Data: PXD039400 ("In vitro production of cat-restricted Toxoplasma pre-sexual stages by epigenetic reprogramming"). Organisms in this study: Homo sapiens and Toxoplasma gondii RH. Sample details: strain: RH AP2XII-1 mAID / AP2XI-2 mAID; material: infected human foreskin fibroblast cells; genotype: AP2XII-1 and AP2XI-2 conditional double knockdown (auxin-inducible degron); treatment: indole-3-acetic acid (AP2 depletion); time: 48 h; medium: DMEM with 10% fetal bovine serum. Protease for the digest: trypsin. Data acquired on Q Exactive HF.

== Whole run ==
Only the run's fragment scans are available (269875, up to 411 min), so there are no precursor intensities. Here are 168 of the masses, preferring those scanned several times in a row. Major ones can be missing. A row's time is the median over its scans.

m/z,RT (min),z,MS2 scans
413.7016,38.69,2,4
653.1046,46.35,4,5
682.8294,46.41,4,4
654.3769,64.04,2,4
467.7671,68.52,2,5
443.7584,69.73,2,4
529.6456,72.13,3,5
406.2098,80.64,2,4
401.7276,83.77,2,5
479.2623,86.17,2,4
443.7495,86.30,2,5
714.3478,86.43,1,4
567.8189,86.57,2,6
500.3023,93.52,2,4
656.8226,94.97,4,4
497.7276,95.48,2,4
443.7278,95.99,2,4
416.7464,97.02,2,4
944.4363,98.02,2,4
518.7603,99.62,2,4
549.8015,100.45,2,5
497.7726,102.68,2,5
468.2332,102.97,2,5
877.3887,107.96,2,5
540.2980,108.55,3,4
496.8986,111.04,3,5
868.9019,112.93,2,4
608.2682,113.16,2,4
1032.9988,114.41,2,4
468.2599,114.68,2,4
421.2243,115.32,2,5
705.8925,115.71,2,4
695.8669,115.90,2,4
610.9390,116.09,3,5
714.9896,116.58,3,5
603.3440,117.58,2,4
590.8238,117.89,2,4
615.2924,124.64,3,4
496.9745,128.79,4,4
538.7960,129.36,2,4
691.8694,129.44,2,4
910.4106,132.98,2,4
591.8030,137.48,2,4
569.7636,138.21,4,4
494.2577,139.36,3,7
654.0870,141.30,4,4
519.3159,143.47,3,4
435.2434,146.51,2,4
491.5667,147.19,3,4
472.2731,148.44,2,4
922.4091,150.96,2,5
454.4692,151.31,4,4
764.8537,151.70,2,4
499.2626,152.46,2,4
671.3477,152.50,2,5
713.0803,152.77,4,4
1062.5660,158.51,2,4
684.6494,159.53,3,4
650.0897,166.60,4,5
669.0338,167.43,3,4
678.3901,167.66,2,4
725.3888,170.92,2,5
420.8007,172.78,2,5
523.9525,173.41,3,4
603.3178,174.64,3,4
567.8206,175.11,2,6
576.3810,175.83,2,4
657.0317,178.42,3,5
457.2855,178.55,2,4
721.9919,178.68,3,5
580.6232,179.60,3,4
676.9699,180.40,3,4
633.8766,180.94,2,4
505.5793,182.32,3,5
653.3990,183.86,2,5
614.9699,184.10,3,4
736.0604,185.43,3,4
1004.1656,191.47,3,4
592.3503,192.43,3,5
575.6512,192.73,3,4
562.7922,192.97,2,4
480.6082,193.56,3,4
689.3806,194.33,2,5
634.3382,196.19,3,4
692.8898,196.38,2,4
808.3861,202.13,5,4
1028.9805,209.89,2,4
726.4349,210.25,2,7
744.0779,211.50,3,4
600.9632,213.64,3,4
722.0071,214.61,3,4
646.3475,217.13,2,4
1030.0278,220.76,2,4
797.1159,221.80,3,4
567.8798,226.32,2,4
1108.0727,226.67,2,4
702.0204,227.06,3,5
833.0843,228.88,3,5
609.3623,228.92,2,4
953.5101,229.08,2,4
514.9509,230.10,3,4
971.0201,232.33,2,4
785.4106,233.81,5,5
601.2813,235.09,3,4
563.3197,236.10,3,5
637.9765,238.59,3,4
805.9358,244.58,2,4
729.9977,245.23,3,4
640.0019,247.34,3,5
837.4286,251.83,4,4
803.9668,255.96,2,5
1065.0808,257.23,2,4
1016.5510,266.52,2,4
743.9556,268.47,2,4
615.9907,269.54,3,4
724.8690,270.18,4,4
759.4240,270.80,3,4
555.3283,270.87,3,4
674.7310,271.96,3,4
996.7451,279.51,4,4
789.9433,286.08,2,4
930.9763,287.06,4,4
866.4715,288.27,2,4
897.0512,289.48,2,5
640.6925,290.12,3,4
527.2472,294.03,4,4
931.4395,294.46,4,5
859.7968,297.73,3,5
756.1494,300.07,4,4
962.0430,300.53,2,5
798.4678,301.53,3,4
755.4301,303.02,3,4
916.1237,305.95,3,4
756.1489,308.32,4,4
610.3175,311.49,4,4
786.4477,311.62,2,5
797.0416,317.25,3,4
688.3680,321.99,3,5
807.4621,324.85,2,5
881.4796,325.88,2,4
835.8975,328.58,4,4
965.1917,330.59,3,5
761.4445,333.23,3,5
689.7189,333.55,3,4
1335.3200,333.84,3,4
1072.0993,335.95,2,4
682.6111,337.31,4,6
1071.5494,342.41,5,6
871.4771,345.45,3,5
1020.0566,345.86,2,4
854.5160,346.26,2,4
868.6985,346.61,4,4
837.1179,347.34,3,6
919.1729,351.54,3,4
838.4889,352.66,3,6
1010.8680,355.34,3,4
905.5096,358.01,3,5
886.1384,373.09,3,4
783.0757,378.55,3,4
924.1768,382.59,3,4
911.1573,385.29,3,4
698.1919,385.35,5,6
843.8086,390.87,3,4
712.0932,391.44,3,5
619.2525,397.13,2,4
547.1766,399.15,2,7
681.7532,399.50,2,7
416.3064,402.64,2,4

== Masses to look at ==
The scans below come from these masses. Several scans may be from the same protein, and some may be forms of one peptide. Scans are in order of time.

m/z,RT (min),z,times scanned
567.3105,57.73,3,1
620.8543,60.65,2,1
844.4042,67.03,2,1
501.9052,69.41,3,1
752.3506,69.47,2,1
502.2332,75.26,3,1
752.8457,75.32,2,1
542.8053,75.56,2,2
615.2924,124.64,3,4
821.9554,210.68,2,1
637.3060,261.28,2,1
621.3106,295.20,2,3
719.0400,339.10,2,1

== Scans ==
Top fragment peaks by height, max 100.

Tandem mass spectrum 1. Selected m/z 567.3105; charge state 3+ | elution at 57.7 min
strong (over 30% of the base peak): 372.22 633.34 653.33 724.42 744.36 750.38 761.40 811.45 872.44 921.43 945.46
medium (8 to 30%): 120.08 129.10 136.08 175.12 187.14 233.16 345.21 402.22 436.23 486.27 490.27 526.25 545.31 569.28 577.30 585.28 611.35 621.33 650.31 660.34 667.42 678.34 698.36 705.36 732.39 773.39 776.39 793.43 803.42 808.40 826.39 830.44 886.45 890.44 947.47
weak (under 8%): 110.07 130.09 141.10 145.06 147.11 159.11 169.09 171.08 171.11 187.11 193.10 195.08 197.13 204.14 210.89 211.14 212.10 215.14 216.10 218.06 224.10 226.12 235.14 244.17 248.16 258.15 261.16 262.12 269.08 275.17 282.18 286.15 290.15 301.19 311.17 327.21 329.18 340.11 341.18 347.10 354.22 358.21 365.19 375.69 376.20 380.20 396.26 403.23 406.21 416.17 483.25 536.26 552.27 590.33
Annotation:
ion	m/z
y1 +K	147.11
y2 +G	204.14
y3 +A	275.17
y4 +P	372.22
y5 +N	486.27
y6 +F	633.34
y7 +Q	761.40
b2 +SG	145.06
b3 +A	216.10
b4 +I	329.18
b7 +KPI	667.42
y1-H2O	129.10
y1-NH3	130.09
y2-NH3	187.11
y3-NH3	258.15
y4-H2O	354.22
y7-NH3	744.36
y8-NH3	872.44
b4-H2O	311.17
a4	301.19
int(PAG)	226.12
int(KPIG)	396.26
F immonium	120.08
Peptide: SGAIKPIGSQQFNPAGK
ID confidence: confident
Protein: Putative transmembrane protein (BN1205_004010, B6KH21, Toxoplasma gondii)

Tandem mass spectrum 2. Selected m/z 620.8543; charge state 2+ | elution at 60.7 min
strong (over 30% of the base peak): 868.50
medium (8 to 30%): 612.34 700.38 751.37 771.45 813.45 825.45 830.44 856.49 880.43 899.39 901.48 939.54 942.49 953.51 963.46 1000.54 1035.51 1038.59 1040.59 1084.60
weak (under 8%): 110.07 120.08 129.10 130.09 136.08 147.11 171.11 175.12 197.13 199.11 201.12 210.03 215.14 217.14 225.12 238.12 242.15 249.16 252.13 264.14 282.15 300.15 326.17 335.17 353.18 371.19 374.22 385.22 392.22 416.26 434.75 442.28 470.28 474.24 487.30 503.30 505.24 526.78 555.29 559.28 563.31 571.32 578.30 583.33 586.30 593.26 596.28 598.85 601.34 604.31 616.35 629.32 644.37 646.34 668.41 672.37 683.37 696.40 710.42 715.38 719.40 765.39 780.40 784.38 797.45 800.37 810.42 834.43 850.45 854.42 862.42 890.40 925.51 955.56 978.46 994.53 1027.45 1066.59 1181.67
Annotation:
ion	m/z
y1 +R	175.12
y3 +QL	416.26
y7	856.49
y8 +V	955.56
y9 +E	1084.60
b3 +REV	385.22
b5 +PT	583.33
b6 +I	696.40
b7 +E	825.45
b8 +Q	953.51
b9 +L	1066.59
a6	668.41
a8	925.51
prec-NH3++	612.34
Peptide: REVPTIEQLR
ID confidence: confident
Protein: Putative transmembrane protein (BN1205_004010, B6KH21, Toxoplasma gondii)
Likely co-fragmented peptide: VAQELEEPLGR (2+), giving b2 171.11, y4 442.28, y5 571.32, y7 813.45, y8 942.49

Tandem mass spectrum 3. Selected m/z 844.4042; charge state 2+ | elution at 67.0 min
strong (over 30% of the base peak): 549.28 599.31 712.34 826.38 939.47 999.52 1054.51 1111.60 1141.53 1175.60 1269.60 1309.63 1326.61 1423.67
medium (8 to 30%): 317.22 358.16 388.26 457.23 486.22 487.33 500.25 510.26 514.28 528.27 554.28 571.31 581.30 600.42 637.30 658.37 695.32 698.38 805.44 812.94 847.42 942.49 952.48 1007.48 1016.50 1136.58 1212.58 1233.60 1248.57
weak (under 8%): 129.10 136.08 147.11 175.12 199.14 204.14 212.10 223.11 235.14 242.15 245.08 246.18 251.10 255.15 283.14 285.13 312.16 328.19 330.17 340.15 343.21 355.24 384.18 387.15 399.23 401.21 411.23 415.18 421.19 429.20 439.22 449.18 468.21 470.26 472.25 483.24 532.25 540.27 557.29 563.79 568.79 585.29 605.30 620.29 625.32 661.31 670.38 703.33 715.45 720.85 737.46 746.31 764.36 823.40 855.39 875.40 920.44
Annotation:
ion	m/z
y1 +R	175.12
y3 +PA	343.21
y6 +PFA	658.37
y7 +F	805.44
y8 +H	942.49
y9 +G	999.52
y10 +H	1136.58
y10++	568.79
b2 +SY	251.10
b7	746.31
a2	223.11
Y immonium	136.08
Peptide: SYATEHGHFPFAPAR
ID confidence: probable
Protein: Putative transmembrane protein (BN1205_004010, B6KH21, Toxoplasma gondii)
Likely co-fragmented peptide: VYPGGASDLNYPYNR (2+), giving y4 549.28, y5 712.34, y6 826.38, y7 939.47, y8 1054.51, y9 1141.53, y11 1269.60, y12 1326.61, y13 1423.67

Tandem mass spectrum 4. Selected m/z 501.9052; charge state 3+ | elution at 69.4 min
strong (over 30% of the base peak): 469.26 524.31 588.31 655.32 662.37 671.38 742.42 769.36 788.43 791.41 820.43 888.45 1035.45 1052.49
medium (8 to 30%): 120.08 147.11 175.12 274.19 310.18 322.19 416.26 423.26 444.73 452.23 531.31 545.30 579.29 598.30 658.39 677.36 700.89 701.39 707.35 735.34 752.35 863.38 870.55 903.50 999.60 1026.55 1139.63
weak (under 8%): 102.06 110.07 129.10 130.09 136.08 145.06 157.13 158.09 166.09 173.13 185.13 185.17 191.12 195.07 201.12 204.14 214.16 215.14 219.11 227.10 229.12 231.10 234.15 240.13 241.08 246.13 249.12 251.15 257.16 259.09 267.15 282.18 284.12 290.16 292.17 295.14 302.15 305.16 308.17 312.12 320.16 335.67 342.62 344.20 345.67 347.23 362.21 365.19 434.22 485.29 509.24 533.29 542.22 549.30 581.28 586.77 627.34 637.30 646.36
Annotation:
ion	m/z
y1 +R	175.12
y2 +F	322.19
y3 +F	469.26
y4 +E	598.30
y5 +G	655.32
y6 +N	769.36
y9 +GPE	1052.49
b2 +GS	145.06
b5 +GLH	452.23
b6 +G	509.24
b8 +PE	735.34
b11 +NGE	1035.45
y1-NH3	158.09
y2-NH3	305.16
y4-NH3	581.28
y6-NH3	752.35
y10-NH3++	586.77
b5-H2O	434.22
a8	707.35
int(GPE)	284.12
int(GLH)	308.17
int(GLHG)	365.19
E immonium	102.06
H immonium	110.07
F immonium	120.08
Peptide: GSGLHGPENGEFFR
ID confidence: confident
Protein: Putative transmembrane protein (BN1205_004010, B6KH21, Toxoplasma gondii)
Likely co-fragmented peptide: EEAFTIYK (2+), giving y1 147.11, b2 259.09, y2 310.18, y3 423.26, y4 524.31, y5 671.38, y6 742.42

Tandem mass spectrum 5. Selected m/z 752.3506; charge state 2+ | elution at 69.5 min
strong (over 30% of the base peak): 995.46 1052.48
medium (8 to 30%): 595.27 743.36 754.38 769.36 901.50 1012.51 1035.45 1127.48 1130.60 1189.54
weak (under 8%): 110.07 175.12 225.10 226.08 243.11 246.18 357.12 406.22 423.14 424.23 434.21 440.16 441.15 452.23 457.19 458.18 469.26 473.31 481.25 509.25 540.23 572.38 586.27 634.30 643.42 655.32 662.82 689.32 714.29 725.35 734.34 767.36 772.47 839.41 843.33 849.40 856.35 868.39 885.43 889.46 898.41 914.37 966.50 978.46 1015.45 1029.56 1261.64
The same neutral mass as scan 4, in a different charge state and at about the same time. Recurring here: scan 4's b5, b6, b11, y1, y3, y5, y6 and y9.
Annotation:
ion	m/z
y1 +R	175.12
y3 +FF	469.26
y5 +GE	655.32
y6 +N	769.36
y7 +E	898.41
y8 +P	995.46
y9 +G	1052.48
y10 +H	1189.54
y10++	595.27
b5	452.23
b6 +G	509.25
b11	1035.45
y10-H2O++	586.27
b5-H2O	434.21
a5	424.23
a6	481.25
H immonium	110.07
Peptide: GSGLHGPENGEFFR
ID confidence: probable
Protein: Putative transmembrane protein (BN1205_004010, B6KH21, Toxoplasma gondii)
Likely co-fragmented peptide: QNMTQEEAVNLVK (2+), giving b2 243.11, y2 246.18, y4 473.31, y5 572.38, y6 643.42, y8 901.50, y9 1029.56, y10 1130.60, y11 1261.64

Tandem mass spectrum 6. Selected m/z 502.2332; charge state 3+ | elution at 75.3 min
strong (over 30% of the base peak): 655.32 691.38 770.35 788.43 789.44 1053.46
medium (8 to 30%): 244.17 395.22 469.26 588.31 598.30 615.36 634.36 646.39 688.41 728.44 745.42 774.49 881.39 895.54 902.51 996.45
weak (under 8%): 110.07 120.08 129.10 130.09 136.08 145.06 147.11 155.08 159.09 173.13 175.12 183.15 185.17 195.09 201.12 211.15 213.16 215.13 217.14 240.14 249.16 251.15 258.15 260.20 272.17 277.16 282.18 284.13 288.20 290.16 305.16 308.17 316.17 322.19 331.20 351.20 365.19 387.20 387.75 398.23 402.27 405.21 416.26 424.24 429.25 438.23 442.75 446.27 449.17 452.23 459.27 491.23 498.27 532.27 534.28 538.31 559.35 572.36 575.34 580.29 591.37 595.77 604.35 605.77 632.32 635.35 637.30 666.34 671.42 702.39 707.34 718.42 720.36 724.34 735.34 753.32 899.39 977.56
Against scan 4, the neutral mass is about 0.98 Da heavier. The peaks in common include scan 4's b2, b5, b8, y1, y2, y3, y4 and y5. Moved by the same mass: that scan's y6 to 770.35, y9 to 1053.46.
Annotation:
ion	m/z
y1 +R	175.12
y2 +F	322.19
y3 +F	469.26
y4 +E	598.30
y5 +G	655.32
y6 +N[+0.9840]	770.35
y7 +E	899.39
y8 +P	996.45
y9 +G	1053.46
y10++ +H	595.77
y13++ +SGL	724.34
b2 +GS	145.06
b5 +GLH	452.23
b8 +GPE	735.34
y2-NH3	305.16
y4-H2O	580.29
y6-NH3	753.32
y7-H2O	881.39
b6-H2O	491.23
int(SGL-H2O)	240.14
int(SGL)	258.15
int(GPE)	284.13
int(GLH)	308.17
H immonium	110.07
F immonium	120.08
Peptide: GSGLHGPEN[+0.9840]GEFFR
ID confidence: confident
Protein: Putative transmembrane protein (BN1205_004010, B6KH21, Toxoplasma gondii)

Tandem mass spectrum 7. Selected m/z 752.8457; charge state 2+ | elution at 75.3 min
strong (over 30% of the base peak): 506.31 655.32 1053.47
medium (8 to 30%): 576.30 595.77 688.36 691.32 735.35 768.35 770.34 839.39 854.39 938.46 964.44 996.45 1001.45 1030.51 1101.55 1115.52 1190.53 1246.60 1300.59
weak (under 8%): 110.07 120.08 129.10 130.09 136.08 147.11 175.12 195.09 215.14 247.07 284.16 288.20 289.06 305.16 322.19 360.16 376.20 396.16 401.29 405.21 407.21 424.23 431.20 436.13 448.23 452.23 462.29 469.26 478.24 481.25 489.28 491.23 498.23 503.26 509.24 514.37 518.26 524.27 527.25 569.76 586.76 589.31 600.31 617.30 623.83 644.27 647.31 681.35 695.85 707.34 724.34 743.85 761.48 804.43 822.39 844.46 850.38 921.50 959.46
The same neutral mass as scan 6, at another charge and at about the same time. Shared peaks include that scan's y2, y3, y5, y6, y8, y9, y10++ and y13++.
Annotation:
ion	m/z
y1 +R	175.12
y2 +F	322.19
y3 +F	469.26
y5 +GE	655.32
y6 +N[+0.9840]	770.34
y8 +PE	996.45
y9 +G	1053.47
y10 +H	1190.53
y10++	595.77
y13++ +SGL	724.34
b5	452.23
b6 +G	509.24
b8 +PE	735.35
b9 +N[+0.9840]	850.38
y2-NH3	305.16
y10-H2O++	586.76
b6-H2O	491.23
a5	424.23
a6	481.25
prec-H2O++	743.85
int(HG)	195.09
H immonium	110.07
F immonium	120.08
Peptide: GSGLHGPEN[+0.9840]GEFFR
ID confidence: confident
Protein: Putative transmembrane protein (BN1205_004010, B6KH21, Toxoplasma gondii)

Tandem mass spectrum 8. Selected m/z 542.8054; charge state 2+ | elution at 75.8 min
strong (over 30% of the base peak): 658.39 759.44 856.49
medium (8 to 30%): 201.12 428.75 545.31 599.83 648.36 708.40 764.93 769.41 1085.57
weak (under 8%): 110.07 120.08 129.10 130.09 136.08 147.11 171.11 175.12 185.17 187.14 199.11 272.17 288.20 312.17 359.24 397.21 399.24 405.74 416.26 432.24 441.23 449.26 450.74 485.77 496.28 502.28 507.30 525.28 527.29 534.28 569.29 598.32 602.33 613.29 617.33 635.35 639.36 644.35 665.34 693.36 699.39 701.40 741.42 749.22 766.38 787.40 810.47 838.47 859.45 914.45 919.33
Compared with scan 2, this peptide measures about 156.10 Da lighter. Shared peaks include that scan's y1, y3 and y7.
Annotation:
ion	m/z
y1 +R	175.12
y2 +L	288.20
y3 +Q	416.26
y4 +E	545.31
y5 +I	658.39
y6 +T	759.44
y7 +P	856.49
y7++	428.75
y3-NH3	399.24
y4-H2O	527.29
a2	201.12
int(PT-CO)	171.11
int(PT)	199.11
int(PTIE)	441.23
int(PTIEQ)	569.29
Peptide: EVPTIEQLR
ID confidence: confident
Protein: Putative transmembrane protein (BN1205_004010, B6KH21, Toxoplasma gondii)

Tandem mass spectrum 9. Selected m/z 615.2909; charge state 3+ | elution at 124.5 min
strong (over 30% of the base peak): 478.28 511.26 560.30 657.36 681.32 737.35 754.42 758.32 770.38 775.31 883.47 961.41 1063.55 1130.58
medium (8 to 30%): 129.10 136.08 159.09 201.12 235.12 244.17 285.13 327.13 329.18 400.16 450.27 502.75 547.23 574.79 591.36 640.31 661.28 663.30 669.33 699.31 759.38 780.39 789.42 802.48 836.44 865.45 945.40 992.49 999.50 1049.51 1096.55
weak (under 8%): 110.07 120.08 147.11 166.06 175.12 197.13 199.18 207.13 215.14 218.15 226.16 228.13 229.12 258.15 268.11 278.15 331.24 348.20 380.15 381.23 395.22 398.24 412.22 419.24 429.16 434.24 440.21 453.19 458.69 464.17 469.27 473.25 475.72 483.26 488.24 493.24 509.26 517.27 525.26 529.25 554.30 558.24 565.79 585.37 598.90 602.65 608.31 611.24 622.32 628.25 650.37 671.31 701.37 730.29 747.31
Annotation:
ion	m/z
y1 +K	147.11
y2 +P	244.17
y3 +H	381.23
y4 +P	478.28
y5 +L	591.36
y6 +Y	754.42
y7 +E	883.47
b2 +FH	285.13
b3 +D	400.16
b4 +F	547.23
b5 +N	661.28
b6 +N	775.31
b7 +W	961.41
y1-H2O	129.10
y2-H2O	226.16
y7-H2O	865.45
y10-H2O++	640.31
int(LPH)	348.20
H immonium	110.07
F immonium	120.08
Y immonium	136.08
W immonium	159.09
Peptide: FHDFNNWEYLPHPK
ID confidence: confident
Protein: Putative transmembrane protein (BN1205_004010, B6KH21, Toxoplasma gondii)

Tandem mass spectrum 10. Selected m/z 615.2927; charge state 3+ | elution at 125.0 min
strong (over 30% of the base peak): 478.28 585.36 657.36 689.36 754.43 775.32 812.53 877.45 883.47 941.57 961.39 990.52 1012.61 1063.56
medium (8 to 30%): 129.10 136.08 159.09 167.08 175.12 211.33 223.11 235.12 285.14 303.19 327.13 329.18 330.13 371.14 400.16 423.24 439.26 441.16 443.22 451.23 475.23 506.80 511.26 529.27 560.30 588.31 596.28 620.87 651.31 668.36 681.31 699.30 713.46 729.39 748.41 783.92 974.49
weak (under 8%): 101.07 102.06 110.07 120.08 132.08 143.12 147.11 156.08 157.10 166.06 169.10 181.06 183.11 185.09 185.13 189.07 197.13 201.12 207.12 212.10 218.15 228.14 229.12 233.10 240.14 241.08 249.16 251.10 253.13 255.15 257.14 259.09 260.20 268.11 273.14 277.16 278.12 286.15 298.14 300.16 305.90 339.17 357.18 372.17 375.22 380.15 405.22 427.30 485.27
Same precursor as scan 9. Shared peaks include that scan's b2, b3, b6, b7, y1, y4, y6 and y7.
Annotation:
ion	m/z
y1 +K	147.11
y4 +PHP	478.28
y6 +YL	754.43
y7 +E	883.47
b2 +FH	285.14
b3 +D	400.16
b6 +FNN	775.32
b7 +W	961.39
y1-H2O	129.10
a2	257.14
a3	372.17
E immonium	102.06
H immonium	110.07
F immonium	120.08
Y immonium	136.08
W immonium	159.09
Peptide: FHDFNNWEYLPHPK
ID confidence: confident
Protein: Putative transmembrane protein (BN1205_004010, B6KH21, Toxoplasma gondii)

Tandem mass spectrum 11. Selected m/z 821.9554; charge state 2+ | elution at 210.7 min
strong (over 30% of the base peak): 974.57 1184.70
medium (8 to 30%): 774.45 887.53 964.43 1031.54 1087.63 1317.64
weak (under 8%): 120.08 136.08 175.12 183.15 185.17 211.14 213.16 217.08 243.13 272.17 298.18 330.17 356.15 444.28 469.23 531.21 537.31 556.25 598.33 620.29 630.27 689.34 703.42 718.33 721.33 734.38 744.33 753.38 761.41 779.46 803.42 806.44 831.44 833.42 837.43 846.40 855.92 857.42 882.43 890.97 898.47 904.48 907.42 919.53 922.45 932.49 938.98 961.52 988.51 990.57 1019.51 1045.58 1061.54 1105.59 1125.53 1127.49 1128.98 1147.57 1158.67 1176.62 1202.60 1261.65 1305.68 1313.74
Annotation:
ion	m/z
y1 +R	175.12
y6	703.42
y7 +A	774.45
y8 +L	887.53
y9 +S	974.57
y11 +PI	1184.70
y12 +E	1313.74
b2 +SE	217.08
b3 +L	330.17
int(PI-CO)	183.15
int(PI)	211.14
int(EL)	243.13
int(PIS)	298.18
int(ELEP)	469.23
Peptide: SELEPISLASTNLLR
ID confidence: confident
Protein: CorA family Mg2+ transporter protein (BN1205_106610, V4Z508, Toxoplasma gondii)

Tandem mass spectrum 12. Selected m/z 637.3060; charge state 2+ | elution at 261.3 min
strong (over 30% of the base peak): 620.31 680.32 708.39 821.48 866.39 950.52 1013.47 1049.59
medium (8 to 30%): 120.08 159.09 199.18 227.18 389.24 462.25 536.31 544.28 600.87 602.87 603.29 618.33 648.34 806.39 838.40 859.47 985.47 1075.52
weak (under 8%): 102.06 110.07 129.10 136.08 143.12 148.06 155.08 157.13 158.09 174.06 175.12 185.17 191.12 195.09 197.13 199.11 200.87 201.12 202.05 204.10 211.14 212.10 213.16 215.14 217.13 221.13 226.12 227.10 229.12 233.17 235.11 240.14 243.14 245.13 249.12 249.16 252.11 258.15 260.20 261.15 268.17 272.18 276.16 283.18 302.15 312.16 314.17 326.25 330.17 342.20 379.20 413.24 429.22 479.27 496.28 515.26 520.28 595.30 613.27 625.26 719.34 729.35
Annotation:
ion	m/z
y1 +E	148.06
b2 +GH	195.09
b3 +G	252.11
b5 +PL	462.25
b6 +W[+31.9898]	680.32
b7 +W	866.39
b8 +F	1013.47
y2-H2O	243.14
a7	838.40
a8	985.47
E immonium	102.06
H immonium	110.07
F immonium	120.08
W immonium	159.09
Peptide: GHGPLW[+31.9898]WFIE
ID confidence: likely
Close rivals: GHGPLWW[+31.9898]FIE [unlikely]
Protein: Putative transmembrane protein (BN1205_004010, B6KH21, Toxoplasma gondii)

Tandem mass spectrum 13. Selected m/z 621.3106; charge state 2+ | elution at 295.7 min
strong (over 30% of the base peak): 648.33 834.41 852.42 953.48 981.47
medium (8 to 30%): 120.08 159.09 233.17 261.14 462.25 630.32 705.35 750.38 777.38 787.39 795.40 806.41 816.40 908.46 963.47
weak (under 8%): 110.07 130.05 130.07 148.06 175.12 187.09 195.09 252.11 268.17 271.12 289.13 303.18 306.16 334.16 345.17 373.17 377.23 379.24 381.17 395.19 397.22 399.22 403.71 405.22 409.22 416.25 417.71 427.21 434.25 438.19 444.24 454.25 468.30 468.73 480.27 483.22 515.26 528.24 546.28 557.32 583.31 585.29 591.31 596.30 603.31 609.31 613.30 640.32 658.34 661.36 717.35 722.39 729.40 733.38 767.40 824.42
Annotation:
ion	m/z
y1 +E	148.06
y2 +I	261.14
b2 +GH	195.09
b3 +G	252.11
b5 +PL	462.25
b6 +W	648.33
b7 +W	834.41
b7++	417.71
b8 +F	981.47
y1-H2O	130.05
b5-H2O	444.24
b6-H2O	630.32
b7-H2O	816.40
b8-H2O	963.47
a5	434.25
a7	806.41
a8	953.48
int(GPL)	268.17
int(WF-CO)	306.16
int(WF)	334.16
int(WW-CO)	345.17
int(WW)	373.17
int(PLW)	397.22
int(HGPL)	405.22
int(GPLW)	454.25
int(PLWW)	583.31
H immonium	110.07
F immonium	120.08
W immonium	159.09
Peptide: GHGPLWWFIE
ID confidence: confident
Protein: Putative transmembrane protein (BN1205_004010, B6KH21, Toxoplasma gondii)

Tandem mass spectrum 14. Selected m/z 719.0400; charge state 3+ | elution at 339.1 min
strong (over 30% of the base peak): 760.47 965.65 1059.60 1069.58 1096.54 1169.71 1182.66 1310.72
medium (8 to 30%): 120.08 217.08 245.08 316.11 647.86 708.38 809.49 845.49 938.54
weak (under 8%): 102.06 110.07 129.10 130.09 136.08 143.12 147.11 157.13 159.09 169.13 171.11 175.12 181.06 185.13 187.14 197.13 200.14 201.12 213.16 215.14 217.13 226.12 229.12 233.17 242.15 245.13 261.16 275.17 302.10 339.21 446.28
Annotation:
ion	m/z
y1 +R	175.12
y4 +ASI	446.28
y8	938.54
y9 +M	1069.58
y10 +L	1182.66
y11 +Q	1310.72
b2 +DE	245.08
b3 +A	316.11
a2	217.08
int(AL-CO)	157.13
int(AL)	185.13
int(SI)	201.12
int(LD)	229.12
int(LQ)	242.15
int(DDA)	302.10
E immonium	102.06
H immonium	110.07
Peptide: DEALDDALQLMELHLASIR selected as M+2
ID confidence: confident
Protein: CorA family Mg2+ transporter protein (BN1205_106610, V4Z508, Toxoplasma gondii)

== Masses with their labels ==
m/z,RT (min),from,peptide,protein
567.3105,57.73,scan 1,SGAIKPIGSQQFNPAGK,Putative transmembrane protein (B6KH21)
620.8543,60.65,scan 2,REVPTIEQLR,Putative transmembrane protein (B6KH21)
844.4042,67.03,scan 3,SYATEHGHFPFAPAR,Putative transmembrane protein (B6KH21)
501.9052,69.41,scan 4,GSGLHGPENGEFFR,Putative transmembrane protein (B6KH21)
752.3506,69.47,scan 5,GSGLHGPENGEFFR,Putative transmembrane protein (B6KH21)
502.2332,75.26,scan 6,GSGLHGPEN[+0.9840]GEFFR,Putative transmembrane protein (B6KH21)
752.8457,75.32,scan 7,GSGLHGPEN[+0.9840]GEFFR,Putative transmembrane protein (B6KH21)
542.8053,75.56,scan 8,EVPTIEQLR,Putative transmembrane protein (B6KH21)
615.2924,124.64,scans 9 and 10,FHDFNNWEYLPHPK,Putative transmembrane protein (B6KH21)
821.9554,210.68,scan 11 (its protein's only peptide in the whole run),SELEPISLASTNLLR,CorA family Mg2+ transporter protein (V4Z508) (rests on one peptide)
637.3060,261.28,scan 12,GHGPLW[+31.9898]WFIE (site uncertain),Putative transmembrane protein (B6KH21)
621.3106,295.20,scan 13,GHGPLWWFIE,Putative transmembrane protein (B6KH21)
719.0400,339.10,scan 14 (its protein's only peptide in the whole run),DEALDDALQLMELHLASIR selected as M+2,CorA family Mg2+ transporter protein (V4Z508) (rests on one peptide)

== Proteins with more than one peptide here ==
- Scans 1, 2, 3, 4, 5, 6, 7, 8, 9, 10, 12 and 13: 7 peptides of Putative transmembrane protein (BN1205_004010, B6KH21, Toxoplasma gondii). These scans cover residues 36-49, 53-69, 73-86, 100-109, 138-152 and 158-167 of its 167 residues.
- Scans 11 and 14: 2 peptides of CorA family Mg2+ transporter protein (BN1205_106610, V4Z508, Toxoplasma gondii). These scans cover residues 650-664 and 759-777 of its 846 residues.